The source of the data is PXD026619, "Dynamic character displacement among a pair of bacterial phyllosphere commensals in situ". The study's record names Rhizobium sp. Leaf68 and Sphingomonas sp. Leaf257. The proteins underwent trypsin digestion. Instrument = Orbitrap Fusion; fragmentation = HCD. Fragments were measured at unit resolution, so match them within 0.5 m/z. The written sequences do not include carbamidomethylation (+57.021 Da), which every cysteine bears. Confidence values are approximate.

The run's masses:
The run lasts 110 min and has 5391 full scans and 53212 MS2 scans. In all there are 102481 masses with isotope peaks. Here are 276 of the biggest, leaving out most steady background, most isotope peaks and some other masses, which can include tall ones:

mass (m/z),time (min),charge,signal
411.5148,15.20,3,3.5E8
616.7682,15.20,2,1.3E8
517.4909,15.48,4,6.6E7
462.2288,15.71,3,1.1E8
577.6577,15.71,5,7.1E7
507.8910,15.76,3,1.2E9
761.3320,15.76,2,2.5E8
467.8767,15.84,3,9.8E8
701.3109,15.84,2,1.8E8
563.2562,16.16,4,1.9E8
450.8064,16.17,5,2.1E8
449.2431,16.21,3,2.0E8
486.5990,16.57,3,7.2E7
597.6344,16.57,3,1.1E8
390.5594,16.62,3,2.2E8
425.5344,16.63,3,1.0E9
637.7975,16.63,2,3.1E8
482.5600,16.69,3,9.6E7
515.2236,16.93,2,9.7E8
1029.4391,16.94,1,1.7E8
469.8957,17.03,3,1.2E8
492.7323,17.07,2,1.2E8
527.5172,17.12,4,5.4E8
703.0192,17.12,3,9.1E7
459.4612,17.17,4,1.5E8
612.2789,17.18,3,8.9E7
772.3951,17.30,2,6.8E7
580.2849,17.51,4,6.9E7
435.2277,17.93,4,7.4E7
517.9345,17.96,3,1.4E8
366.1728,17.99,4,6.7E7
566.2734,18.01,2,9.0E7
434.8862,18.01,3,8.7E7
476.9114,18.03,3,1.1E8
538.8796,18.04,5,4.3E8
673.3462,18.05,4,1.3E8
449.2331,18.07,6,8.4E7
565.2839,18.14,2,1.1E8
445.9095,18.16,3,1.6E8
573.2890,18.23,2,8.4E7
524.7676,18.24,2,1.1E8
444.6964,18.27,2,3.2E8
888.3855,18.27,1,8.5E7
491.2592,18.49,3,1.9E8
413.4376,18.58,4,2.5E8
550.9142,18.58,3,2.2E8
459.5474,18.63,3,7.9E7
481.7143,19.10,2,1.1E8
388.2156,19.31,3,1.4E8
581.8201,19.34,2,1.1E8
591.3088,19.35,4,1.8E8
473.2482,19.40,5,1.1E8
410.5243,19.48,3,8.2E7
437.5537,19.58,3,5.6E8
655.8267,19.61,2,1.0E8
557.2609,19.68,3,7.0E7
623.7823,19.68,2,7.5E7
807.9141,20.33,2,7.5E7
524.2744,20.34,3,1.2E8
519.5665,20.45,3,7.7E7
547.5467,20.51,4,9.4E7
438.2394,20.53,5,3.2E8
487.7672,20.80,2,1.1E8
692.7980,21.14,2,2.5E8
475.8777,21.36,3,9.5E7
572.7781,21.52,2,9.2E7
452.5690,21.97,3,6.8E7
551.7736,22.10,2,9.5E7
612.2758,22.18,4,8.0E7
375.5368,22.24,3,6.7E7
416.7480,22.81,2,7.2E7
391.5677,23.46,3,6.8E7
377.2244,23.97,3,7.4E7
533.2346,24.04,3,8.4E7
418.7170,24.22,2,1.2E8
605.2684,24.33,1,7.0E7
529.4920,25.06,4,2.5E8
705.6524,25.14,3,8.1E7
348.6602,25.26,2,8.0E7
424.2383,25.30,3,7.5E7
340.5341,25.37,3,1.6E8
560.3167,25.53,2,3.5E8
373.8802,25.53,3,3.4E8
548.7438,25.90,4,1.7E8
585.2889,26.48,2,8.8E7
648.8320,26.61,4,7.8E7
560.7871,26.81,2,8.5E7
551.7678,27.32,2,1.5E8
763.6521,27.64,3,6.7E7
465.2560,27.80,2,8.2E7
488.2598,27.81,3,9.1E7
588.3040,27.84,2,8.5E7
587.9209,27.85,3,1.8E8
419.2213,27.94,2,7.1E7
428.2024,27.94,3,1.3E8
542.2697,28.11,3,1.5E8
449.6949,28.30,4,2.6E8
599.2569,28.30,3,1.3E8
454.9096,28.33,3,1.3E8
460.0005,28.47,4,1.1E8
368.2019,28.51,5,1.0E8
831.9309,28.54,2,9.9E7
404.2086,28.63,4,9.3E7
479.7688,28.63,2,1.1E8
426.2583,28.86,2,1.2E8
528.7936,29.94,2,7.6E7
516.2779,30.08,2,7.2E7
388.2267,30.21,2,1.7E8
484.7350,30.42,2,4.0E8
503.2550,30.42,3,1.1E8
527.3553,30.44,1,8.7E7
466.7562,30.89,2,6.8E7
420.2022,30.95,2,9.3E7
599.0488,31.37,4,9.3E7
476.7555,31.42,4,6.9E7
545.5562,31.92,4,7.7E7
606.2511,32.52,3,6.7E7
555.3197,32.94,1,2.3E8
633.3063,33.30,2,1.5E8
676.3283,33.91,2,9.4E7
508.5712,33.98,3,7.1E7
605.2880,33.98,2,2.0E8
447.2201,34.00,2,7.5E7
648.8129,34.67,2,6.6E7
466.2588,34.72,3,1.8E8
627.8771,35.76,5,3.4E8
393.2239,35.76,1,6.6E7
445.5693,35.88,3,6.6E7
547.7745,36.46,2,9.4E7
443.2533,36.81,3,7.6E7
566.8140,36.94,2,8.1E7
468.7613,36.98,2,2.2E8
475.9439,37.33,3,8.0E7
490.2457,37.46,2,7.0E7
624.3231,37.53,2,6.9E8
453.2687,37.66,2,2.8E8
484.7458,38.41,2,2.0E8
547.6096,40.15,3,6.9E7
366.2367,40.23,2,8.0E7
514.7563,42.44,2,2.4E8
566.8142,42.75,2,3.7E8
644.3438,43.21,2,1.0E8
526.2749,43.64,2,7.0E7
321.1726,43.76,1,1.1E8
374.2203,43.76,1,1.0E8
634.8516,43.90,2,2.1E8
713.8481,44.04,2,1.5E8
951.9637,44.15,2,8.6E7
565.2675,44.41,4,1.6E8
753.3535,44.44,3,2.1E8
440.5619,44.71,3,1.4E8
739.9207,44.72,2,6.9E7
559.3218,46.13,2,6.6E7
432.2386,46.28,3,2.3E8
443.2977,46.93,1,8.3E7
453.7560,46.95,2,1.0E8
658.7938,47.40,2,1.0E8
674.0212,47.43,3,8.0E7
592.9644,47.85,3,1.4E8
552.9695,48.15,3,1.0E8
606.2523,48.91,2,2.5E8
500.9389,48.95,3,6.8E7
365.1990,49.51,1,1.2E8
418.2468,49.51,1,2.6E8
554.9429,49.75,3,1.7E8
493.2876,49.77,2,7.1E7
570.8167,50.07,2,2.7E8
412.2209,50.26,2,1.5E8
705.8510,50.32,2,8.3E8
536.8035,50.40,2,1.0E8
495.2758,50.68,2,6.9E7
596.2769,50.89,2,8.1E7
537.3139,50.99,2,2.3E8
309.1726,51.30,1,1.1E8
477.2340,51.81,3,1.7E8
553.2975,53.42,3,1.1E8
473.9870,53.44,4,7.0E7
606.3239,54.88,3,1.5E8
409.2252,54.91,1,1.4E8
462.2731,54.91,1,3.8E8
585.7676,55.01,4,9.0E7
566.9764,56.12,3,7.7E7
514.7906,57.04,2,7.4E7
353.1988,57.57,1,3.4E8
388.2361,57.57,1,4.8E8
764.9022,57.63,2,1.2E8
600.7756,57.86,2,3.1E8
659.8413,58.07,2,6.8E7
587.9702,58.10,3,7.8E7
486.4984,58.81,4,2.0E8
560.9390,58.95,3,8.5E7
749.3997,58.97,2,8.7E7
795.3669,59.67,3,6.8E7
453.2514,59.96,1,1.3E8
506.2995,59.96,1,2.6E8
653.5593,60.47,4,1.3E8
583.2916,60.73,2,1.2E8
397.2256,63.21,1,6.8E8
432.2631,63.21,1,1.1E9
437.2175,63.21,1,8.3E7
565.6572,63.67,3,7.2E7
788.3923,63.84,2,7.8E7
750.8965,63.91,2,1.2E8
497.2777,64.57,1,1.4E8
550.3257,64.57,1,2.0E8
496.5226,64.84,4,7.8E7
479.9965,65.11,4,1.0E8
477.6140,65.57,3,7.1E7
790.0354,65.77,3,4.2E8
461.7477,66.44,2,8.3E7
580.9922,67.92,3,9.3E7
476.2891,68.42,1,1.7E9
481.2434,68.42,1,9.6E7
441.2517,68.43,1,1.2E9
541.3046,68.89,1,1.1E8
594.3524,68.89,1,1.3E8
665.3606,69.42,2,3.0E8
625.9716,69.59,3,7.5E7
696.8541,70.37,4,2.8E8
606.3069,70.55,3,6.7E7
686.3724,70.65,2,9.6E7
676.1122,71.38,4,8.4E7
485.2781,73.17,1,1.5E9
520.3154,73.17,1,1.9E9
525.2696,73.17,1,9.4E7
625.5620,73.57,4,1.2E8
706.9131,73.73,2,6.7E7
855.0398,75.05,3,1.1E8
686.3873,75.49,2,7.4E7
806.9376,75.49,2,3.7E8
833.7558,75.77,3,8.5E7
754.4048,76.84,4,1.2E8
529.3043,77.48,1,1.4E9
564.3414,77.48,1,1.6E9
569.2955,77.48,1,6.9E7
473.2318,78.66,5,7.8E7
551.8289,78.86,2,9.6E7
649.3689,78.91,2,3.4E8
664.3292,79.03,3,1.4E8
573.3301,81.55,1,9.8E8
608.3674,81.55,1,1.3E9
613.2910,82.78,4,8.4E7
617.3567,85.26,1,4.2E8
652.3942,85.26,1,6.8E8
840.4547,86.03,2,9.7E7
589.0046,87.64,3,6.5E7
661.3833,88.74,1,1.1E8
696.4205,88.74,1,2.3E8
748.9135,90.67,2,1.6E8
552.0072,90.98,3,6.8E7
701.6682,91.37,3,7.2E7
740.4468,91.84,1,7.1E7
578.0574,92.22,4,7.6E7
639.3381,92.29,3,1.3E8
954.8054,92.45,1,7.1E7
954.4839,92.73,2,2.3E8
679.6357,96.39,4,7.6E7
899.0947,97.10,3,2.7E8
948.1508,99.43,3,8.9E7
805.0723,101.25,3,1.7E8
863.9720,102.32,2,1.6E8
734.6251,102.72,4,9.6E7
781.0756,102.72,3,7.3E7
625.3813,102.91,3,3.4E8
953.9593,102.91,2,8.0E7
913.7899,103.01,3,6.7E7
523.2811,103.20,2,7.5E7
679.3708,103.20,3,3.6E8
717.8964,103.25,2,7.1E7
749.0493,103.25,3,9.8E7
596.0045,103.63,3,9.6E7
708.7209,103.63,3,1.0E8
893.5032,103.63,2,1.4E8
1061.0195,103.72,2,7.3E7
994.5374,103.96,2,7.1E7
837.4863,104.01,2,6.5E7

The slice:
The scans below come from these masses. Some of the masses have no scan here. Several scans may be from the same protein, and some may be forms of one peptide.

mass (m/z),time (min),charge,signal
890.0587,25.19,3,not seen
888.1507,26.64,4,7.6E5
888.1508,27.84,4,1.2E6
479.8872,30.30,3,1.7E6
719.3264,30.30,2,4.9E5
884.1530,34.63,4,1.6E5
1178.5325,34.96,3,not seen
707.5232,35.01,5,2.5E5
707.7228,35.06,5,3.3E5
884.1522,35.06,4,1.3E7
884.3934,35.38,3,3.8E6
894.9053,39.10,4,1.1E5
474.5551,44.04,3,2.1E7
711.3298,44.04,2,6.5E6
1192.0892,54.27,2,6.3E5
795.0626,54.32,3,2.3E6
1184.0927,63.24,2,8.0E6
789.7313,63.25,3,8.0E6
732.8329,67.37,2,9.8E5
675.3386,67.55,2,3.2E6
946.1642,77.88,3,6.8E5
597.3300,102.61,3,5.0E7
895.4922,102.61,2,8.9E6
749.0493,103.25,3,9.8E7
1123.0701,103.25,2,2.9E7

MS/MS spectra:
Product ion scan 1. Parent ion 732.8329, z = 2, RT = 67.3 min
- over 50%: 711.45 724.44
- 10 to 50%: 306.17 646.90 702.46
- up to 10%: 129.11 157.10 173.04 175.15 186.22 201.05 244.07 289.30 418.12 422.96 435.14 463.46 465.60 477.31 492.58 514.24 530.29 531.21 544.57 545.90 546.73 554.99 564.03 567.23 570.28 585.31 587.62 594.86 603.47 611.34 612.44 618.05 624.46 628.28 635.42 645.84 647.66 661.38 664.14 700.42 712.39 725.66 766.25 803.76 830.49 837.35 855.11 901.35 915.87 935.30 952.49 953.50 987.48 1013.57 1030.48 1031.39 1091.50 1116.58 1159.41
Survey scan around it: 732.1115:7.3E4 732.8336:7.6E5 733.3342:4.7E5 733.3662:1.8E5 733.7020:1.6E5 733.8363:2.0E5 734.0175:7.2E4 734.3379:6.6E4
Sequence: [Carbamyl]-EALRDAMAEEMR
Match probability: 85%
From: Pyruvate dehydrogenase E1 component subunit beta (N4G62_01660, A0ABU5LLD8, Sphingomonas sanguinis)
Marked peaks: 646.90: y(11)++ | 306.17: y(2)+ | 175.15: y(1)+ | 1030.48: b(9)+ | 435.14: y(3)+ | 837.35: y(7)+ | 628.28: b(5)+ | 901.35: b(8)+ | 952.49: y(8)+ | 173.04: b(1)+ | 766.25: y(6)+ | 830.49: b(7)+ | 244.07: b(2)+ | 635.42: y(5)+ | 1091.50: y(9)-NH3+ | 935.30: y(8)-NH3+ | 418.12: y(3)-NH3+ | 157.10: y(1)-H2O+ | 1159.41: b(10)+ | 1031.39: b(9)+ iso1 | 953.50: y(8)+ iso1

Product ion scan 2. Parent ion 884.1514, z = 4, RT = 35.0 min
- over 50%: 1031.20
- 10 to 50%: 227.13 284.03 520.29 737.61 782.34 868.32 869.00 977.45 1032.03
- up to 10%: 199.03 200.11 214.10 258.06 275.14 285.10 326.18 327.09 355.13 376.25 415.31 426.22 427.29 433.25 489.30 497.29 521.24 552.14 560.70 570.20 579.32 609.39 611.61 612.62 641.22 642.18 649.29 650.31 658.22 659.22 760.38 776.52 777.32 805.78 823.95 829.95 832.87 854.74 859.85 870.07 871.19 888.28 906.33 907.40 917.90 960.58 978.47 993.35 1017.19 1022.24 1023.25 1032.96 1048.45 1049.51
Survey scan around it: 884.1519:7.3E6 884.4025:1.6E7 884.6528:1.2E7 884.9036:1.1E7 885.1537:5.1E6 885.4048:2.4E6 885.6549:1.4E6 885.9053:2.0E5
Sequence: SGDAANAAPKNEATDHNAPPMPEGAAAAEQESGTQK
Match probability: 90%
From: Pyruvate dehydrogenase E1 component subunit beta (N4G62_01660, A0ABU5LLD8, Sphingomonas sanguinis)
Marked peaks: 1031.20: b(21)++ | 782.34: b(24)+++ | 868.32: b(18)++ | 520.29: y(5)+ | 977.45: y(9)+ | 737.61: y(15)++ | 906.33: y(8)+ | 649.29: y(6)+ | 1048.45: y(10)+ | 777.32: y(7)+ | 433.25: y(4)+ | 978.47: y(9)+ iso1 | 1049.51: y(10)+ iso1 | 570.20: b(7)-NH3+ | 275.14: y(2)+ | 760.38: y(7)-NH3+ | 641.22: b(8)-NH3+ | 376.25: y(3)+ | 521.24: y(5)+ iso1 | 658.22: b(8)+ | 907.40: y(8)+ iso1

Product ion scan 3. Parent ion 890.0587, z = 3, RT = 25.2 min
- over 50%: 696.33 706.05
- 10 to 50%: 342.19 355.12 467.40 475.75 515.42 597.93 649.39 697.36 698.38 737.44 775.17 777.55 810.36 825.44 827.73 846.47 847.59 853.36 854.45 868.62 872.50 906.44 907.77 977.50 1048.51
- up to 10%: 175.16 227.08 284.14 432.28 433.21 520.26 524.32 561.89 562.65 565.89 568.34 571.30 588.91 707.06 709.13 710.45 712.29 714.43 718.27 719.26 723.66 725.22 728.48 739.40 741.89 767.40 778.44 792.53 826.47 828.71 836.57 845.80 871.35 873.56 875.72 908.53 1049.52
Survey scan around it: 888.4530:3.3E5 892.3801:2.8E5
Sequence: NEATDHNAPPM[Oxidation]PEGAAAAEQESGTQK with an M+1 precursor
Match probability: 99%
From: Pyruvate dehydrogenase E1 component subunit beta (N4G62_01660, A0ABU5LLD8, Sphingomonas sanguinis)
Marked peaks: 853.36: b(8)+ | 737.44: y(15)++ | 872.50: b(18)-H2O++ | 775.17: b(15)++ | 854.45: b(8)+ iso1 | 1048.51: y(10)+ | 597.93: b(11)++ | 977.50: y(9)+ | 810.36: b(16)++ | 475.75: b(9)++ | 906.44: y(8)+ | 649.39: y(6)+ | 433.21: y(4)+ | 739.40: b(14)++ | 728.48: y(15)-H2O++ | 227.08: b(2)-NH3+ | 520.26: y(5)+ | 524.32: b(10)++ | 1049.52: y(10)+ iso1

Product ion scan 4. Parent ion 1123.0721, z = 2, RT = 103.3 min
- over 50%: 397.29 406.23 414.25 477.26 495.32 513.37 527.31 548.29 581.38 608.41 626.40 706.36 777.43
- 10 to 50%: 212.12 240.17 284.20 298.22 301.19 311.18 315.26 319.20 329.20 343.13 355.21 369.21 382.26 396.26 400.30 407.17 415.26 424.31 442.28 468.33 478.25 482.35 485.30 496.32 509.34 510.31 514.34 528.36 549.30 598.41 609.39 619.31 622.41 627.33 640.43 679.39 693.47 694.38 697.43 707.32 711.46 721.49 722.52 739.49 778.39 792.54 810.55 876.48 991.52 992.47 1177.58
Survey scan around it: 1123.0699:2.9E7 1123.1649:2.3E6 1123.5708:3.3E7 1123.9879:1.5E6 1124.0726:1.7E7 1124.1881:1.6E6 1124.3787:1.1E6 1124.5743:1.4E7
Sequence: VGTAIALLAEEGEDVASAAASGSR
Match probability: 99%
From: Pyruvate dehydrogenase E1 component subunit beta (N4G62_01660, A0ABU5LLD8, Sphingomonas sanguinis)
Marked peaks: 706.36: y(8)+ | 608.41: b(7)-H2O+ | 477.26: y(5)+ | 777.43: y(9)+ | 406.23: y(4)+ | 513.37: b(6)+ | 548.29: y(6)+ | 414.25: a(5)+ | 495.32: b(6)-H2O+ | 626.40: b(7)+ | 598.41: a(7)+ | 721.49: b(8)-H2O+ | 619.31: y(7)+ | 319.20: y(3)+ | 329.20: b(4)+ | 778.39: y(9)+ iso1 | 311.18: b(4)-H2O+ | 991.52: y(11)+ | 707.32: y(8)+ iso1 | 627.33: b(7)+ iso1 | 424.31: b(5)-H2O+ | 876.48: y(10)+ | 609.39: b(7)-H2O+ iso1 | 442.28: b(5)+ | 485.30: a(6)+ | 711.46: a(8)+ | 739.49: b(8)+ | 514.34: b(6)+ iso1 | 549.30: y(6)+ iso1 | 722.52: b(8)-H2O+ iso1 | 478.25: y(5)+ iso1 | 792.54: b(9)-H2O+ | 496.32: b(6)-H2O+ iso1 | 301.19: a(4)+ or y(3)-H2O+ | 810.55: b(9)+ | 240.17: b(3)-H2O+ | 1177.58: y(13)+ | 407.17: y(4)+ iso1 | 992.47: y(11)+ iso1

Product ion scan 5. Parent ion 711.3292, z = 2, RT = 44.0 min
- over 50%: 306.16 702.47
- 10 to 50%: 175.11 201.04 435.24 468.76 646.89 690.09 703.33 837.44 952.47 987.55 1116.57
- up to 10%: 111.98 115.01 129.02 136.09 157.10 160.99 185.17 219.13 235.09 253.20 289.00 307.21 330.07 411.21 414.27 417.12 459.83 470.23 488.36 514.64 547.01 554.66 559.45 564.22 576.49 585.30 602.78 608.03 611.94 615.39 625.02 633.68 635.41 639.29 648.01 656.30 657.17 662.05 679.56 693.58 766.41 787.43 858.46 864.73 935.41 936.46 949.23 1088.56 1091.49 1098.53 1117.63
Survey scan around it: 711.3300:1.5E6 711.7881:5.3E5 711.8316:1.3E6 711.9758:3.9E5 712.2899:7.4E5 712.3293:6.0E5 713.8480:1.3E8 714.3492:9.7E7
Compared with scan 1, the neutral mass is about 43.01 Da lighter. The peaks in common include that scan's y(1)+, y(2)+, y(3)+, y(5)+, y(6)+, y(7)+, y(8)+ and y(11)++. Moved by the same mass: that scan's b(2)+ to 201.04, b(5)+ to 585.30, b(7)+ to 787.43, b(8)+ to 858.46, b(9)+ to 987.55.
Sequence: EALRDAMAEEMR
Match probability: 99%
From: Pyruvate dehydrogenase E1 component subunit beta (N4G62_01660, A0ABU5LLD8, Sphingomonas sanguinis)
Marked peaks: 702.47: precursor-H2O++ | 306.16: y(2)+ | 646.89: y(11)++ | 837.44: y(7)+ | 987.55: b(9)+ | 1116.57: b(10)+ | 175.11: y(1)+ | 952.47: y(8)+ | 435.24: y(3)+ | 201.04: b(2)+ | 585.30: b(5)+ | 1117.63: b(10)+ iso1 | 1091.49: y(9)-NH3+ | 635.41: y(5)+ | 1098.53: b(10)-H2O+ | 787.43: b(7)+ | 157.10: y(1)-H2O+ | 1088.56: a(10)+ | 470.23: b(4)+ | 656.30: b(6)+ | 564.22: y(4)+ | 639.29: b(6)-NH3+ | 858.46: b(8)+ | 935.41: y(8)-NH3+ | 766.41: y(6)+

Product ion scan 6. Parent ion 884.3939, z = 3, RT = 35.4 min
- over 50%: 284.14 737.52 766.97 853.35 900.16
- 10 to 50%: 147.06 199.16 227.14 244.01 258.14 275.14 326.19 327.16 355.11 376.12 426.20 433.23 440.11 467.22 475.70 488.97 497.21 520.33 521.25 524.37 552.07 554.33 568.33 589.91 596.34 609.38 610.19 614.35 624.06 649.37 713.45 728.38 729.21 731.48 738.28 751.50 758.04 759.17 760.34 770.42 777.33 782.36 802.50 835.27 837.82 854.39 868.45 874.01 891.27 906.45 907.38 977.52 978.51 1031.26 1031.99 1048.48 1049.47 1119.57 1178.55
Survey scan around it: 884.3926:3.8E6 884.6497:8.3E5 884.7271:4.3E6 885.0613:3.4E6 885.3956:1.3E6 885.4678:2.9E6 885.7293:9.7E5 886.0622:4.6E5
Relative to scan 2, the neutral mass is about 882.42 Da lighter. Shared peaks include that scan's y(4)+, y(5)+, y(6)+, y(7)+, y(8)+, y(9)+, y(10)+ and y(15)++. Shifted by that mass, divided by the ion's charge: scan 2's b(21)++ to 589.91 (b(11)++ here).
Sequence: NEATDHNAPPMPEGAAAAEQESGTQK
Match probability: 99%
From: Pyruvate dehydrogenase E1 component subunit beta (N4G62_01660, A0ABU5LLD8, Sphingomonas sanguinis)
Marked peaks: 737.52: y(15)++ | 853.35: b(8)+ | 900.16: y(18)++ | 766.97: b(15)++ | 977.52: y(9)+ | 475.70: b(9)++ | 1048.48: y(10)+ | 520.33: y(5)+ | 524.37: b(10)++ | 906.45: y(8)+ | 649.37: y(6)+ | 433.23: y(4)+ | 802.50: b(16)++ | 728.38: y(15)-H2O++ | 854.39: b(8)+ iso1 | 777.33: y(7)+ | 589.91: b(11)++ | 837.82: b(17)++ | 731.48: b(14)++ | 1049.47: y(10)+ iso1 | 760.34: y(7)-NH3+ | 1178.55: b(11)+ | 835.27: b(8)-H2O+ | 1119.57: y(11)+ | 782.36: b(7)+ | 275.14: y(2)+ | 258.14: y(2)-NH3+ | 244.01: b(2)+ | 978.51: y(9)+ iso1 | 521.25: y(5)+ iso1 | 376.12: y(3)+ | 147.06: y(1)+ | 907.38: y(8)+ iso1 | 758.04: b(15)-H2O++

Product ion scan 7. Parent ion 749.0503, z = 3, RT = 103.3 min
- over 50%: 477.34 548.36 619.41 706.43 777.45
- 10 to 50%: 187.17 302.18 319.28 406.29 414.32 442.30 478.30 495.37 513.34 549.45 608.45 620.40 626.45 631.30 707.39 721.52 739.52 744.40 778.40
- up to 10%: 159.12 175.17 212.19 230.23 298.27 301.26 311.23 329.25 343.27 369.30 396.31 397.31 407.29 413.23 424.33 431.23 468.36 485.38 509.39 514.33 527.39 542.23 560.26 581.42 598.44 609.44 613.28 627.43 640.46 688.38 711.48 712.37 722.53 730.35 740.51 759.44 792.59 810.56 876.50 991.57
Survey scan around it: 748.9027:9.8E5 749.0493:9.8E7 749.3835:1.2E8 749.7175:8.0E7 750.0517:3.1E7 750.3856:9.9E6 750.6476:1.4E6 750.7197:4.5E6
Same neutral mass as scan 4, at another charge and at about the same time. Shared peaks include that scan's y(4)+, y(5)+, y(6)+, y(7)+, y(8)+, y(9)+, y(10)+ and y(11)+.
Sequence: VGTAIALLAEEGEDVASAAASGSR
Match probability: 99%
From: Pyruvate dehydrogenase E1 component subunit beta (N4G62_01660, A0ABU5LLD8, Sphingomonas sanguinis)
Marked peaks: 706.43: y(8)+ | 777.45: y(9)+ | 548.36: y(6)+ | 477.34: y(5)+ | 619.41: y(7)+ | 406.29: y(4)+ | 319.28: y(3)+ | 626.45: b(7)+ | 778.40: y(9)+ iso1 | 707.39: y(8)+ iso1 | 549.45: y(6)+ iso1 | 608.45: b(7)-H2O+ | 513.34: b(6)+ | 739.52: b(8)+ | 414.32: a(5)+ | 721.52: b(8)-H2O+ | 442.30: b(5)+ | 495.37: b(6)-H2O+ | 478.30: y(5)+ iso1 | 302.18: y(3)-NH3+ | 620.40: y(7)+ iso1 | 810.56: b(9)+ or y(17)++ | 329.25: b(4)+ | 627.43: b(7)+ iso1 | 759.44: y(9)-H2O+ | 740.51: b(8)+ iso1 | 876.50: y(10)+ | 991.57: y(11)+ | 311.23: b(4)-H2O+ | 424.33: b(5)-H2O+ | 598.44: a(7)+ | 175.17: y(1)+ | 792.59: b(9)-H2O+ | 407.29: y(4)+ iso1 | 609.44: b(7)-H2O+ iso1 | 514.33: b(6)+ iso1 | 230.23: a(3)+ | 688.38: y(8)-H2O+ | 722.53: b(8)-H2O+ iso1 | 485.38: a(6)+

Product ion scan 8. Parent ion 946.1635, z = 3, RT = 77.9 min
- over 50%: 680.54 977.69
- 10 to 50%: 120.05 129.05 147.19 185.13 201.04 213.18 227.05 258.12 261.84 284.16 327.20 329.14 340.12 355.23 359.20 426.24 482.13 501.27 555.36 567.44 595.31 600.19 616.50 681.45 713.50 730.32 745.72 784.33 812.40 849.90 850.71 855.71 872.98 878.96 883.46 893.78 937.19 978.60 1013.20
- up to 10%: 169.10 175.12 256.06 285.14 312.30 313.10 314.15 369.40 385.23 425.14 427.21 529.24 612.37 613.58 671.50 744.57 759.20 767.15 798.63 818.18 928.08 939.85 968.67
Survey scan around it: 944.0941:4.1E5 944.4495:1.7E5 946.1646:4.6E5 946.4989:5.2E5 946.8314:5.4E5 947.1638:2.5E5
Sequence: LVAAAEQEAPASPEIPEGTEMVKLTVR
Match probability: 99%
From: Pyruvate dehydrogenase E1 component subunit beta (N4G62_01660, A0ABU5LLD8, Sphingomonas sanguinis)
Marked peaks: 977.69: y(18)++ | 680.54: y(12)++ | 1013.20: y(19)++ | 849.90: y(15)++ | 284.16: b(3)+ | 185.13: a(2)+ | 327.20: a(4)+ | 893.78: y(16)++ | 883.46: b(9)+ | 426.24: b(5)+ | 355.23: b(4)+ | 213.18: b(2)+ | 616.50: y(5)+ | 555.36: b(6)+ | 812.40: b(8)+ | 175.12: y(1)+

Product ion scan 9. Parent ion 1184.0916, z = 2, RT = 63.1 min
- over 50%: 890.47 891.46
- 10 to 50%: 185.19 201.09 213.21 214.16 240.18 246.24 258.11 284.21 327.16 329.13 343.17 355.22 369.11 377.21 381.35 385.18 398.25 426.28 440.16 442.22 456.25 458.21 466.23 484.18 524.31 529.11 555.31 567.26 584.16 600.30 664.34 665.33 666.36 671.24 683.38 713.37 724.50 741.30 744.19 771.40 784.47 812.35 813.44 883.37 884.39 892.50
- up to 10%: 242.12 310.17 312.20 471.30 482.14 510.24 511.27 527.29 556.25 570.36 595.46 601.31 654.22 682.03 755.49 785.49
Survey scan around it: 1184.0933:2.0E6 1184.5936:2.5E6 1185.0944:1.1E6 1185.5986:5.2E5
Compared with scan 8, the neutral mass is about 469.30 Da lighter. Recurring here: that scan's b(2)+, b(3)+, b(4)+, b(5)+, b(6)+, b(8)+ and b(9)+.
Sequence: LVAAAEQEAPASPEIPEGTEMVK
Match probability: 99%
From: Pyruvate dehydrogenase E1 component subunit beta (N4G62_01660, A0ABU5LLD8, Sphingomonas sanguinis)
Marked peaks: 890.47: y(8)+ | 812.35: b(8)+ | 284.21: b(3)+ | 883.37: b(9)+ | 813.44: b(8)+ iso1 | 426.28: b(5)+ | 355.22: b(4)+ | 213.21: b(2)+ | 555.31: b(6)+ | 664.34: y(6)+ | 884.39: b(9)+ iso1 | 784.47: a(8)+ | 185.19: a(2)+ | 377.21: y(3)+ | 666.36: b(7)-NH3+ | 683.38: b(7)+ | 246.24: y(2)+ | 398.25: a(5)+ | 527.29: a(6)+

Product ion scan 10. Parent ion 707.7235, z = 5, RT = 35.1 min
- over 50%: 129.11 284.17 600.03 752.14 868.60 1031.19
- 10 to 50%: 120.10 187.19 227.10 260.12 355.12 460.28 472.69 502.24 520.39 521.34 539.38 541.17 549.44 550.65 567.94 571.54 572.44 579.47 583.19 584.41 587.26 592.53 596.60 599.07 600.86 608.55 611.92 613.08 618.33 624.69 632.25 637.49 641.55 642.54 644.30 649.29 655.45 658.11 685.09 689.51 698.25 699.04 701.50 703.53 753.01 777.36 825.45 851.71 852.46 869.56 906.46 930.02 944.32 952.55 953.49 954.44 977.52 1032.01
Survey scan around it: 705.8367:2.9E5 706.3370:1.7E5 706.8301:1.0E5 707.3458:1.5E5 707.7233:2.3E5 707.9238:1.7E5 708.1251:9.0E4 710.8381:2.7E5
Sequence: SGDAANAAPKNEATDHNAPPMPEGAAAAEQESGTQK with an M+1 precursor
Match probability: 90%
From: Pyruvate dehydrogenase E1 component subunit beta (N4G62_01660, A0ABU5LLD8, Sphingomonas sanguinis)
Marked peaks: 868.60: b(18)++ | 1031.19: b(21)++ | 129.11: y(1)-H2O+ | 579.47: b(18)+++ | 851.71: y(17)++ | 611.92: b(19)+++ | 644.30: b(20)+++ | 260.12: b(3)+ | 649.29: y(6)+ | 632.25: y(6)-NH3+ | 520.39: y(5)+ | 977.52: y(9)+ | 587.26: b(7)+ | 906.46: y(8)+ | 777.36: y(7)+ | 502.24: y(5)-H2O+ | 658.11: b(8)+

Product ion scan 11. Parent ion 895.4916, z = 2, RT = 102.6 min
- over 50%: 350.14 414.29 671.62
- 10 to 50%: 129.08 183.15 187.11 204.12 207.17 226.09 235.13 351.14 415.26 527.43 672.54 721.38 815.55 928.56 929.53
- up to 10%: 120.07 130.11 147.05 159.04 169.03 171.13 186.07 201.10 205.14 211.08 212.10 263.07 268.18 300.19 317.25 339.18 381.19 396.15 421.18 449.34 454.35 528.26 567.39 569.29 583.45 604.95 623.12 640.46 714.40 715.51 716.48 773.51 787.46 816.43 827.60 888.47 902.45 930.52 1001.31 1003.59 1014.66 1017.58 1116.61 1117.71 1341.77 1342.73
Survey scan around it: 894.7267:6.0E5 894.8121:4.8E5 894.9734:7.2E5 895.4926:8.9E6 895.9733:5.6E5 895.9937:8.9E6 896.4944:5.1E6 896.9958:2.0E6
Sequence: SFDVPKLDDFVLPIGK
Match probability: 99%
From: a variant or close relative of Pyruvate dehydrogenase E1 component subunit beta (N4G62_01660, A0ABU5LLD8, Sphingomonas sanguinis)
Marked peaks: 414.29: y(4)+ | 350.14: b(3)+ | 671.62: y(12)++ | 204.12: y(2)+ | 235.13: b(2)+ | 415.26: y(4)+ iso1 | 207.17: a(2)+ | 129.08: y(1)-H2O+ | 351.14: b(3)+ iso1 | 527.43: y(5)+ | 721.38: y(13)++ | 187.11: y(2)-NH3+ | 773.51: y(7)+ | 421.18: a(4)+ | 1003.59: y(9)+ | 120.07: imm(F) | 317.25: y(3)+ | 449.34: b(4)+ | 147.05: y(1)+ | 1341.77: y(12)+ | 186.07: y(2)-H2O+ | 1116.61: y(10)+ | 787.46: b(7)+ | 300.19: y(3)-NH3+ | 888.47: y(8)+ | 1342.73: y(12)+ iso1 | 902.45: b(8)+ | 1017.58: b(9)+

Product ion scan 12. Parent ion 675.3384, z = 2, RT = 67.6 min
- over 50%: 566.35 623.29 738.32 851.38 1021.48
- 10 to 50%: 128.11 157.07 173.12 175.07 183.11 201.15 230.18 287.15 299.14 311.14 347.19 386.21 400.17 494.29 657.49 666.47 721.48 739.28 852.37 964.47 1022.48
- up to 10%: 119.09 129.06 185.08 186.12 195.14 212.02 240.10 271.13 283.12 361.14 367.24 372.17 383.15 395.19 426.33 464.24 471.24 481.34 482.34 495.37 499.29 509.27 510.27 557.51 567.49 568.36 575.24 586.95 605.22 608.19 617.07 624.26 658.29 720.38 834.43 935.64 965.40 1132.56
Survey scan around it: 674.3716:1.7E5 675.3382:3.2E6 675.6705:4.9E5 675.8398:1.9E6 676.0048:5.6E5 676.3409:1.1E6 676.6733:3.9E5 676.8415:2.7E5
Sequence: VTQGLLDEFGDR
Match probability: 99%
From: Pyruvate dehydrogenase E1 component subunit beta (N4G62_01660, A0ABU5LLD8, Sphingomonas sanguinis)
Marked peaks: 851.38: y(7)+ | 738.32: y(6)+ | 1021.48: y(9)+ | 566.35: y(10)-H2O++ | 623.29: y(5)+ | 494.29: y(4)+ | 964.47: y(8)+ | 173.12: a(2)+ | 201.15: b(2)+ | 175.07: y(1)+ | 1022.48: y(9)+ iso1 | 183.11: b(2)-H2O+ | 347.19: y(3)+ | 311.14: b(3)-H2O+ | 852.37: y(7)+ iso1 | 739.28: y(6)+ iso1 | 386.21: b(4)+ | 157.07: y(1)-H2O+ | 666.47: precursor-H2O++ | 499.29: b(5)+ | 624.26: y(5)+ iso1 | 471.24: a(5)+ | 495.37: y(4)+ iso1 | 605.22: y(5)-H2O+ | 720.38: y(6)-H2O+ | 575.24: y(10)++ | 1132.56: y(10)-NH3+ | 965.40: y(8)+ iso1 | 481.34: b(5)-H2O+ | 834.43: y(7)-NH3+ | 426.33: y(7)++

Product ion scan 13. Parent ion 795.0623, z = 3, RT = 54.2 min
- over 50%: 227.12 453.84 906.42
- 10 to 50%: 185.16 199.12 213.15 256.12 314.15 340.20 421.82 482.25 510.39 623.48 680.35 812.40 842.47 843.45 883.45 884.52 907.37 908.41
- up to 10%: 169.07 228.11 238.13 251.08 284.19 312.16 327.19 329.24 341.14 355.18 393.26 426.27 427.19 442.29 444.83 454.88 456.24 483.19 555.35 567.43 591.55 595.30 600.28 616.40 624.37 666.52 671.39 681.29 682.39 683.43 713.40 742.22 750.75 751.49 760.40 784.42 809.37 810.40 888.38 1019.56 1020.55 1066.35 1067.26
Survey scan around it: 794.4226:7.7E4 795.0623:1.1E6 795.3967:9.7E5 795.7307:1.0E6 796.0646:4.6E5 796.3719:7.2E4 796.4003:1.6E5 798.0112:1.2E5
Relative to scan 9, this peptide measures about 16.00 Da heavier. Recurring here: that scan's b(2)+, b(3)+, b(4)+, b(5)+, b(6)+, b(7)+, b(8)+ and b(9)+. Moved by the same mass: that scan's y(3)+ to 393.26, y(6)+ to 680.35, y(8)+ to 906.42.
Sequence: LVAAAEQEAPASPEIPEGTEM[Oxidation]VK
Match probability: 99%
From: Pyruvate dehydrogenase E1 component subunit beta (N4G62_01660, A0ABU5LLD8, Sphingomonas sanguinis)
Marked peaks: 906.42: y(8)+ | 453.84: y(8)++ | 907.37: y(8)+ iso1 | 680.35: y(6)+ | 883.45: b(9)+ | 812.40: b(8)+ | 623.48: y(11)++ | 256.12: a(3)+ | 510.39: y(9)++ | 185.16: a(2)+ | 884.52: b(9)+ iso1 | 213.15: b(2)+ | 284.19: b(3)+ | 809.37: y(7)+ | 555.35: b(6)+ | 784.42: a(8)+ | 312.16: y(5)++ | 1019.56: y(9)+ | 683.43: b(7)+ | 327.19: a(4)+ | 681.29: y(6)+ iso1 | 426.27: b(5)+ | 355.18: b(4)+ | 393.26: y(3)+ | 888.38: y(8)-H2O+ | 1020.55: y(9)+ iso1

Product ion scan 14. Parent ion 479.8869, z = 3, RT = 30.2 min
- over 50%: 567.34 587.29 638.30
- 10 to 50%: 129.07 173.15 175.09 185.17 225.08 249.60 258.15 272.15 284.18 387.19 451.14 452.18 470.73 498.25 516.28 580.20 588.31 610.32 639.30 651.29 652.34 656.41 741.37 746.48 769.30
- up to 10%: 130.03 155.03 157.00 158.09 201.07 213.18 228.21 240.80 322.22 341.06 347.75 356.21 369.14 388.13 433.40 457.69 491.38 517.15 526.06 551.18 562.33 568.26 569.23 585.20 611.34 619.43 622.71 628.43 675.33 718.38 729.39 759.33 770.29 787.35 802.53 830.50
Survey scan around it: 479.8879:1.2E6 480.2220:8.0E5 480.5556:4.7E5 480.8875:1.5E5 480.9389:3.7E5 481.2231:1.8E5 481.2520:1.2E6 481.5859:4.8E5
Relative to scan 5, the neutral mass is about 16.00 Da heavier. Shared peaks include that scan's b(2)+, b(5)+, b(6)+, b(7)+ and y(1)+. Shifted by that mass: that scan's y(2)+ to 322.22, y(3)+ to 451.14, y(4)+ to 580.20, y(5)+ to 651.29.
Sequence: EALRDAMAEEM[Oxidation]R
Match probability: 99%
From: Pyruvate dehydrogenase E1 component subunit beta (N4G62_01660, A0ABU5LLD8, Sphingomonas sanguinis)
Marked peaks: 638.30: b(6)-H2O+ | 567.34: b(5)-H2O+ | 651.29: y(5)+ | 580.20: y(4)+ | 656.41: b(6)+ | 610.32: y(10)-H2O++ | 451.14: y(3)+ | 175.09: y(1)+ | 639.30: b(6)-H2O+ iso1 | 173.15: a(2)+ | 652.34: y(5)+ iso1 | 322.22: y(2)+ | 787.35: b(7)+ | 201.07: b(2)+ | 619.43: y(10)++ | 585.20: b(5)+

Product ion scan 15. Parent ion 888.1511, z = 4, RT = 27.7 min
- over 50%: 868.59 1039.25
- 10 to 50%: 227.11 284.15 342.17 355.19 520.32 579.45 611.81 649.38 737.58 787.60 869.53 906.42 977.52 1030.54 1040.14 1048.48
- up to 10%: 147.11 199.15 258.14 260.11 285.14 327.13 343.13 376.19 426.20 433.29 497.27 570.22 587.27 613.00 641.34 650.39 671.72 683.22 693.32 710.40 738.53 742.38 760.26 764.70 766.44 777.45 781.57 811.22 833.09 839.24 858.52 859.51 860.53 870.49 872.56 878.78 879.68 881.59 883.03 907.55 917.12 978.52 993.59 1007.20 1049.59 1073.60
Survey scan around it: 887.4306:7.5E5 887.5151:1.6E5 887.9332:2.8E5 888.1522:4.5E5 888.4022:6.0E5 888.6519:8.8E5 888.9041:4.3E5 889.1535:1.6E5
Relative to scan 2, the neutral mass is about 16.00 Da heavier. Shared peaks include scan 2's y(4)+, y(5)+, y(6)+, y(7)+, y(8)+, y(9)+, y(10)+ and y(15)++. Moved by the same mass, divided by the ion's charge: scan 2's b(21)++ to 1039.25, b(24)+++ to 787.60.
Sequence: SGDAANAAPKNEATDHNAPPM[Oxidation]PEGAAAAEQESGTQK
Match probability: 99%
From: Pyruvate dehydrogenase E1 component subunit beta (N4G62_01660, A0ABU5LLD8, Sphingomonas sanguinis)
Marked peaks: 1039.25: b(21)++ | 868.59: b(18)++ | 737.58: y(15)++ | 579.45: b(18)+++ | 611.81: b(19)+++ | 977.52: y(9)+ | 520.32: y(5)+ | 649.38: y(6)+ | 906.42: y(8)+ | 787.60: b(24)+++ | 1048.48: y(10)+ | 433.29: y(4)+ | 777.45: y(7)+ | 978.52: y(9)+ iso1 | 859.51: y(17)++ or b(18)-H2O++ | 693.32: b(21)+++ | 917.12: b(19)++ | 833.09: b(17)++ | 907.55: y(8)+ iso1 | 570.22: b(7)-NH3+ | 1049.59: y(10)+ iso1 | 376.19: y(3)+ | 650.39: y(6)+ iso1 | 147.11: y(1)+ | 587.27: b(7)+ | 260.11: b(3)+ | 641.34: b(8)-NH3+

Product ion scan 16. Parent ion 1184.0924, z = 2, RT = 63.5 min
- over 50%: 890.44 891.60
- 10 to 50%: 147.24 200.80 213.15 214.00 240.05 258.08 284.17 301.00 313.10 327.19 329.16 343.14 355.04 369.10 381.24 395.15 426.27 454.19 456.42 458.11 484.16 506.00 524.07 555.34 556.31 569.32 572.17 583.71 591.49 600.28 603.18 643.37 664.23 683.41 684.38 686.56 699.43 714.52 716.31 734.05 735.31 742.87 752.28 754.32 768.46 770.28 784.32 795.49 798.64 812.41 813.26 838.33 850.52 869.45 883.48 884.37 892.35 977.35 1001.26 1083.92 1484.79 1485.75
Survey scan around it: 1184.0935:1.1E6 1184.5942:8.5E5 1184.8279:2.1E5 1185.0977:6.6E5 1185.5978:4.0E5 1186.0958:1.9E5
Same precursor as scan 9 and at about the same time. Recurring here: scan 9's b(3)+, b(5)+, b(6)+, b(7)+, b(8)+, b(9)+, y(6)+ and y(8)+.
Sequence: LVAAAEQEAPASPEIPEGTEMVK
Match probability: 99%
From: Pyruvate dehydrogenase E1 component subunit beta (N4G62_01660, A0ABU5LLD8, Sphingomonas sanguinis)
Marked peaks: 890.44: y(8)+ | 891.60: y(8)+ iso1 | 284.17: b(3)+ | 812.41: b(8)+ | 327.19: a(4)+ | 883.48: b(9)+ | 1485.75: y(14)+ iso1 | 555.34: b(6)+ | 426.27: b(5)+ | 1484.79: y(14)+ | 795.49: b(8)-NH3+ | 213.15: b(2)+ | 742.87: y(14)++ | 683.41: b(7)+ | 147.24: y(1)+ | 664.23: y(6)+

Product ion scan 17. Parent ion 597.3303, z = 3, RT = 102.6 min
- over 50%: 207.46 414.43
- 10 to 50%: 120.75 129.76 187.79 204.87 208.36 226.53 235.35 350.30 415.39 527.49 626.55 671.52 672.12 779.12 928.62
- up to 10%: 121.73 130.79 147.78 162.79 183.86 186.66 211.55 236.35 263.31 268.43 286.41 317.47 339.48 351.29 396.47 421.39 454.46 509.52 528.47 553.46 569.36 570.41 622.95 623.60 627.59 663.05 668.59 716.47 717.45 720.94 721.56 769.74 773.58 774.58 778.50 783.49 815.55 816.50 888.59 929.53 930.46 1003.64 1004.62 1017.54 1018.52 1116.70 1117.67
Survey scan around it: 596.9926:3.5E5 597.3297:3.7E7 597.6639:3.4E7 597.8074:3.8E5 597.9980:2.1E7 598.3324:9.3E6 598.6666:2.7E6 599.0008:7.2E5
The same neutral mass as scan 11, in a different charge state and at about the same time. The peaks in common include that scan's y(3)+, y(4)+, y(5)+, y(7)+, y(8)+, y(9)+, y(10)+ and y(12)++.
Sequence: SFDVPKLDDFVLPIGK
Match probability: 99%
From: a variant or close relative of Pyruvate dehydrogenase E1 component subunit beta (N4G62_01660, A0ABU5LLD8, Sphingomonas sanguinis)
Marked peaks: 414.43: y(4)+ | 671.52: y(12)++ | 350.30: b(3)+ | 527.49: y(5)+ | 235.35: b(2)+ | 415.39: y(4)+ iso1 | 626.55: y(6)+ | 778.50: y(14)++ | 1003.64: y(9)+ | 1116.70: y(10)+ | 773.58: y(7)+ | 622.95: y(11)++ | 317.47: y(3)+ | 396.47: y(4)-H2O+ | 1017.54: b(9)+ | 888.59: y(8)+ | 1117.67: y(10)+ iso1 | 351.29: b(3)+ iso1 | 1004.62: y(9)+ iso1 | 627.59: y(6)+ iso1 | 774.58: y(7)+ iso1 | 1018.52: b(9)+ iso1

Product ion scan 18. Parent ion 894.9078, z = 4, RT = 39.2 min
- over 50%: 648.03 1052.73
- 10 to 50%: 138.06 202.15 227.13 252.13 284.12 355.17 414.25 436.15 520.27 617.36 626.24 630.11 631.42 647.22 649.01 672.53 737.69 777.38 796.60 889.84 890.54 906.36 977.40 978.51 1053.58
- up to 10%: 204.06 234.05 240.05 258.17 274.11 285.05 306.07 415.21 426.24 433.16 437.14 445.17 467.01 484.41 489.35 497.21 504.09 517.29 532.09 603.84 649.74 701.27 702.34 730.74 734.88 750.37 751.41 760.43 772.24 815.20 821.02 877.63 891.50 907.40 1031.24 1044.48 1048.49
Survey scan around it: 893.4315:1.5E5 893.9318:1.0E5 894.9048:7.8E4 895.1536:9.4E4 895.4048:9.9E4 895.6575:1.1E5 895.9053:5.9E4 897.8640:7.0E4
Sequence: [Carbamyl]-SGDAANAAPKNEATDHNAPPMPEGAAAAEQESGTQK
Match probability: 35%
From: Pyruvate dehydrogenase E1 component subunit beta (N4G62_01660, A0ABU5LLD8, Sphingomonas sanguinis), if the peptide is right
Marked peaks: 1052.73: b(21)++ | 890.54: precursor-H2O++++ | 889.84: b(18)++ | 777.38: y(7)+ | 520.27: y(5)+ | 977.40: y(9)+ | 626.24: b(19)+++ | 630.11: b(7)+ | 906.36: y(8)+ | 978.51: y(9)+ iso1 | 138.06: y(2)++ | 433.16: y(4)+ | 907.40: y(8)+ iso1 | 258.17: y(2)-NH3+ | 701.27: b(8)+ | 1048.49: y(10)+ | 489.35: y(9)++ | 445.17: b(5)+

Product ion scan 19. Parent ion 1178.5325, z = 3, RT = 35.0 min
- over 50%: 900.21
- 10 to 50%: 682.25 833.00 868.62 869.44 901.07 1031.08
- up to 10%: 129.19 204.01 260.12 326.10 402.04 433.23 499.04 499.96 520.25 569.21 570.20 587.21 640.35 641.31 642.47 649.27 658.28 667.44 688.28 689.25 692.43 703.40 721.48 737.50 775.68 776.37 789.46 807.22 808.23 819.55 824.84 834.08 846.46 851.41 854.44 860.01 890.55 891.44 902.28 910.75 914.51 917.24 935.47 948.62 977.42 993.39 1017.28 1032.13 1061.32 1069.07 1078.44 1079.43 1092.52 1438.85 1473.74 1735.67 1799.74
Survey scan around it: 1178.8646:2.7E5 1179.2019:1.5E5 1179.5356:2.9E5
The same neutral mass as scan 2, in a different charge state and at about the same time. Shared peaks include scan 2's b(8)+, b(18)++, b(21)++, y(4)+, y(5)+, y(6)+ and y(9)+.
Sequence: SGDAANAAPKNEATDHNAPPMPEGAAAAEQESGTQK
Match probability: 90%
From: Pyruvate dehydrogenase E1 component subunit beta (N4G62_01660, A0ABU5LLD8, Sphingomonas sanguinis)
Marked peaks: 900.21: y(18)++ | 868.62: b(18)++ | 833.00: b(17)++ | 1031.08: b(21)++ | 658.28: b(8)+ | 917.24: b(19)++ | 1061.32: y(21)++ | 641.31: b(8)-NH3+ | 935.47: y(19)++ | 640.35: b(8)-H2O+ | 1473.74: y(15)+ | 1735.67: b(18)+ | 570.20: b(7)-NH3+ | 260.12: b(3)+ | 402.04: b(5)+ | 569.21: b(7)-H2O+ | 1438.85: y(28)++ | 977.42: y(9)+ | 649.27: y(6)+ | 587.21: b(7)+ | 520.25: y(5)+ | 851.41: y(17)++ | 433.23: y(4)+

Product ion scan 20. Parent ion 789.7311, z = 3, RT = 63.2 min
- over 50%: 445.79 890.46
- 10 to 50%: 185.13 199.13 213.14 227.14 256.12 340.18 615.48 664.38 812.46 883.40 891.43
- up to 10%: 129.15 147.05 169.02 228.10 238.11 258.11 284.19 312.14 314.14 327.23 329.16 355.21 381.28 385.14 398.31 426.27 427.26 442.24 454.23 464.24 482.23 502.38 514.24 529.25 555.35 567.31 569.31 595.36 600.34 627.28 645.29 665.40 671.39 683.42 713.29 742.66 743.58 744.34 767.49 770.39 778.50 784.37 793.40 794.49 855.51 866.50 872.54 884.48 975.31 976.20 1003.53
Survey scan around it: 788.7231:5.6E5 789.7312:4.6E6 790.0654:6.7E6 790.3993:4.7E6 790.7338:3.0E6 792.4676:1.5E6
The same neutral mass as scan 16, at another charge and at about the same time. Shared peaks include scan 16's b(5)+, b(6)+, b(7)+, b(8)+, b(9)+, y(1)+, y(6)+ and y(8)+.
Sequence: LVAAAEQEAPASPEIPEGTEMVK
Match probability: 99%
From: Pyruvate dehydrogenase E1 component subunit beta (N4G62_01660, A0ABU5LLD8, Sphingomonas sanguinis)
Marked peaks: 890.46: y(8)+ | 445.79: y(8)++ | 891.43: y(8)+ iso1 | 883.40: b(9)+ | 185.13: a(2)+ | 615.48: y(11)++ | 812.46: b(8)+ | 664.38: y(6)+ | 256.12: a(3)+ | 213.14: b(2)+ | 147.05: y(1)+ | 1003.53: y(9)+ | 793.40: y(7)+ | 284.19: b(3)+ | 884.48: b(9)+ iso1 | 426.27: b(5)+ | 355.21: b(4)+ | 555.35: b(6)+ | 129.15: y(1)-H2O+ | 683.42: b(7)+ | 778.50: y(15)++ | 855.51: a(9)+

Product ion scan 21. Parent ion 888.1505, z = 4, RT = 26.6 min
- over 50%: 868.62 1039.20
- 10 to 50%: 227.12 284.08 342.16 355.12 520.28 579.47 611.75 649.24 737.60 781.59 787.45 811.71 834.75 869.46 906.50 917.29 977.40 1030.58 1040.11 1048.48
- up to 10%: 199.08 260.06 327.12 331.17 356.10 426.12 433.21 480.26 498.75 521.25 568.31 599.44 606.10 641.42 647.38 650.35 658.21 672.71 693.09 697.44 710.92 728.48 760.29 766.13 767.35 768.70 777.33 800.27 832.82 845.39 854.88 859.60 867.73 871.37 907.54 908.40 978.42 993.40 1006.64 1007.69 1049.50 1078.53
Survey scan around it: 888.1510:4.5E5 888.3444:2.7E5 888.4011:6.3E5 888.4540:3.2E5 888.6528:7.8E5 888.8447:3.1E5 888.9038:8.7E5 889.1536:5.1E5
The same precursor as scan 15. Shared peaks include that scan's y(4)+, y(5)+, y(6)+, y(7)+, y(8)+, y(9)+, y(10)+ and y(15)++.
Sequence: SGDAANAAPKNEATDHNAPPM[Oxidation]PEGAAAAEQESGTQK
Match probability: 99%
From: Pyruvate dehydrogenase E1 component subunit beta (N4G62_01660, A0ABU5LLD8, Sphingomonas sanguinis)
Marked peaks: 1039.20: b(21)++ | 868.62: b(18)++ | 737.60: y(15)++ | 579.47: b(18)+++ | 1048.48: y(10)+ | 906.50: y(8)+ | 520.28: y(5)+ | 977.40: y(9)+ | 787.45: b(24)+++ | 611.75: b(19)+++ | 649.24: y(6)+ | 917.29: b(19)++ | 834.75: b(26)+++ | 978.42: y(9)+ iso1 | 859.60: y(17)++ or b(18)-H2O++ | 331.17: b(4)+ | 433.21: y(4)+ | 760.29: y(7)-NH3+ | 907.54: y(8)+ iso1 | 260.06: b(3)+ | 777.33: y(7)+ | 650.35: y(6)+ iso1 | 658.21: b(8)+ | 599.44: b(13)++ | 1049.50: y(10)+ iso1 | 832.82: b(17)++

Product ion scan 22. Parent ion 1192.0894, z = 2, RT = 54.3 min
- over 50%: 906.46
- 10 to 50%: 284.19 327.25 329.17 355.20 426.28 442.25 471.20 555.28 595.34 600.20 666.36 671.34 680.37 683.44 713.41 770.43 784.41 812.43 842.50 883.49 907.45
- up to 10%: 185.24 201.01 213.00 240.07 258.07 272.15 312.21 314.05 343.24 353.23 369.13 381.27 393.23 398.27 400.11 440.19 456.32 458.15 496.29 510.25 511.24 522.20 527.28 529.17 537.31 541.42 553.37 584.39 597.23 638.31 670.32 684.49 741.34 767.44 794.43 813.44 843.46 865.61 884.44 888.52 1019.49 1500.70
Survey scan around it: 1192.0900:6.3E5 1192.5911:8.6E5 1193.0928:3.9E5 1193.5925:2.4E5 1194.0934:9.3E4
The same neutral mass as scan 13, at another charge and at about the same time. The peaks in common include that scan's b(6)+, b(7)+, b(8)+, b(9)+, y(3)+, y(6)+, y(8)+ and y(9)+.
Sequence: LVAAAEQEAPASPEIPEGTEM[Oxidation]VK
Match probability: 99%
From: Pyruvate dehydrogenase E1 component subunit beta (N4G62_01660, A0ABU5LLD8, Sphingomonas sanguinis)
Marked peaks: 906.46: y(8)+ | 883.49: b(9)+ | 907.45: y(8)+ iso1 | 812.43: b(8)+ | 555.28: b(6)+ | 680.37: y(6)+ | 327.25: a(4)+ | 426.28: b(5)+ | 683.44: b(7)+ | 784.41: a(8)+ | 284.19: b(3)+ | 355.20: b(4)+ | 666.36: b(7)-NH3+ | 398.27: a(5)+ | 522.20: y(4)+ | 537.31: b(6)-H2O+ | 794.43: b(8)-H2O+ | 1019.49: y(9)+ | 813.44: b(8)+ iso1 | 1500.70: y(14)+ | 393.23: y(3)+ | 884.44: b(9)+ iso1 | 527.28: a(6)+ | 888.52: y(8)-H2O+ | 185.24: a(2)+ | 684.49: b(7)+ iso1

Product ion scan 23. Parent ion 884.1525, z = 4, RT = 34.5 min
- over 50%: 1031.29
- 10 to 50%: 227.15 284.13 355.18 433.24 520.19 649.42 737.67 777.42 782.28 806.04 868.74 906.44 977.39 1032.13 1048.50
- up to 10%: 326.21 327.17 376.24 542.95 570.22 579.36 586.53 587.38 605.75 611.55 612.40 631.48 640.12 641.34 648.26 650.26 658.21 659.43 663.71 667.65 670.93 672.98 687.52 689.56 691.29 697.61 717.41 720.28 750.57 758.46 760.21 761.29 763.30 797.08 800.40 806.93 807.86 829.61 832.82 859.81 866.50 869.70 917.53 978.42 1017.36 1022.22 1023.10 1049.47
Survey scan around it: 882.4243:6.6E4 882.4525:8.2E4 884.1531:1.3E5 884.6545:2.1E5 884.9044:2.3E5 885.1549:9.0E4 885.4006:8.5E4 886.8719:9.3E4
The same precursor as scan 2 and at about the same time. Shared peaks include scan 2's y(3)+, y(4)+, y(5)+, y(6)+, y(7)+, y(8)+, y(9)+ and y(10)+.
Sequence: SGDAANAAPKNEATDHNAPPMPEGAAAAEQESGTQK
Match probability: 99%
From: Pyruvate dehydrogenase E1 component subunit beta (N4G62_01660, A0ABU5LLD8, Sphingomonas sanguinis)
Marked peaks: 1031.29: b(21)++ | 782.28: b(24)+++ | 868.74: b(18)++ | 777.42: y(7)+ | 806.04: b(25)+++ | 520.19: y(5)+ | 977.39: y(9)+ | 906.44: y(8)+ | 433.24: y(4)+ | 649.42: y(6)+ | 1048.50: y(10)+ | 579.36: b(18)+++ | 587.38: b(7)+ | 978.42: y(9)+ iso1 | 658.21: b(8)+ | 570.22: b(7)-NH3+ | 1049.47: y(10)+ iso1 | 376.24: y(3)+ | 866.50: b(10)-NH3+

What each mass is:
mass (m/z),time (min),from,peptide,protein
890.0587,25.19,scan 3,NEATDHNAPPM[Oxidation]PEGAAAAEQESGTQK with an M+1 precursor,Pyruvate dehydrogenase E1 component subunit beta (A0ABU5LLD8)
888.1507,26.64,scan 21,SGDAANAAPKNEATDHNAPPM[Oxidation]PEGAAAAEQESGTQK,Pyruvate dehydrogenase E1 component subunit beta (A0ABU5LLD8)
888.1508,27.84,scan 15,SGDAANAAPKNEATDHNAPPM[Oxidation]PEGAAAAEQESGTQK,Pyruvate dehydrogenase E1 component subunit beta (A0ABU5LLD8)
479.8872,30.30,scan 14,EALRDAMAEEM[Oxidation]R,Pyruvate dehydrogenase E1 component subunit beta (A0ABU5LLD8)
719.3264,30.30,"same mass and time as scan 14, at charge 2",EALRDAMAEEM[Oxidation]R,Pyruvate dehydrogenase E1 component subunit beta (A0ABU5LLD8)
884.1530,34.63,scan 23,SGDAANAAPKNEATDHNAPPMPEGAAAAEQESGTQK,Pyruvate dehydrogenase E1 component subunit beta (A0ABU5LLD8)
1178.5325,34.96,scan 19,SGDAANAAPKNEATDHNAPPMPEGAAAAEQESGTQK,Pyruvate dehydrogenase E1 component subunit beta (A0ABU5LLD8)
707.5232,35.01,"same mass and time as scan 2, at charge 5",SGDAANAAPKNEATDHNAPPMPEGAAAAEQESGTQK,Pyruvate dehydrogenase E1 component subunit beta (A0ABU5LLD8)
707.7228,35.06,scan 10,SGDAANAAPKNEATDHNAPPMPEGAAAAEQESGTQK with an M+1 precursor,Pyruvate dehydrogenase E1 component subunit beta (A0ABU5LLD8)
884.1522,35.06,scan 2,SGDAANAAPKNEATDHNAPPMPEGAAAAEQESGTQK,Pyruvate dehydrogenase E1 component subunit beta (A0ABU5LLD8)
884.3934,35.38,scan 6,NEATDHNAPPMPEGAAAAEQESGTQK,Pyruvate dehydrogenase E1 component subunit beta (A0ABU5LLD8)
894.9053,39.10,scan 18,[Carbamyl]-SGDAANAAPKNEATDHNAPPMPEGAAAAEQESGTQK (only a guess),"Pyruvate dehydrogenase E1 component subunit beta (A0ABU5LLD8), if the peptide is right"
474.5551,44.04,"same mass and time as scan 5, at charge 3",EALRDAMAEEMR,Pyruvate dehydrogenase E1 component subunit beta (A0ABU5LLD8)
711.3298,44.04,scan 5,EALRDAMAEEMR,Pyruvate dehydrogenase E1 component subunit beta (A0ABU5LLD8)
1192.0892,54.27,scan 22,LVAAAEQEAPASPEIPEGTEM[Oxidation]VK,Pyruvate dehydrogenase E1 component subunit beta (A0ABU5LLD8)
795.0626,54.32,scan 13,LVAAAEQEAPASPEIPEGTEM[Oxidation]VK,Pyruvate dehydrogenase E1 component subunit beta (A0ABU5LLD8)
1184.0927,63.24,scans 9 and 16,LVAAAEQEAPASPEIPEGTEMVK,Pyruvate dehydrogenase E1 component subunit beta (A0ABU5LLD8)
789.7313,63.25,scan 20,LVAAAEQEAPASPEIPEGTEMVK,Pyruvate dehydrogenase E1 component subunit beta (A0ABU5LLD8)
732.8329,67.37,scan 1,[Carbamyl]-EALRDAMAEEMR,Pyruvate dehydrogenase E1 component subunit beta (A0ABU5LLD8)
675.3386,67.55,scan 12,VTQGLLDEFGDR,Pyruvate dehydrogenase E1 component subunit beta (A0ABU5LLD8)
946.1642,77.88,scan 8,LVAAAEQEAPASPEIPEGTEMVKLTVR,Pyruvate dehydrogenase E1 component subunit beta (A0ABU5LLD8)
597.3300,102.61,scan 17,SFDVPKLDDFVLPIGK,a variant or close relative of Pyruvate dehydrogenase E1 component subunit beta (A0ABU5LLD8)
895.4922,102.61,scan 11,SFDVPKLDDFVLPIGK,a variant or close relative of Pyruvate dehydrogenase E1 component subunit beta (A0ABU5LLD8)
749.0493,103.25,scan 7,VGTAIALLAEEGEDVASAAASGSR,Pyruvate dehydrogenase E1 component subunit beta (A0ABU5LLD8)
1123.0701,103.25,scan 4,VGTAIALLAEEGEDVASAAASGSR,Pyruvate dehydrogenase E1 component subunit beta (A0ABU5LLD8)

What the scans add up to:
- Scans 1, 2, 3, 4, 5, 6, 7, 8, 9, 10, 11, 12, 13, 14, 15, 16, 17, 19, 20, 21, 22 and 23: 8 peptides of Pyruvate dehydrogenase E1 component subunit beta (N4G62_01660, A0ABU5LLD8, Sphingomonas sanguinis) or of its close relatives. Scan 18 may belong here too.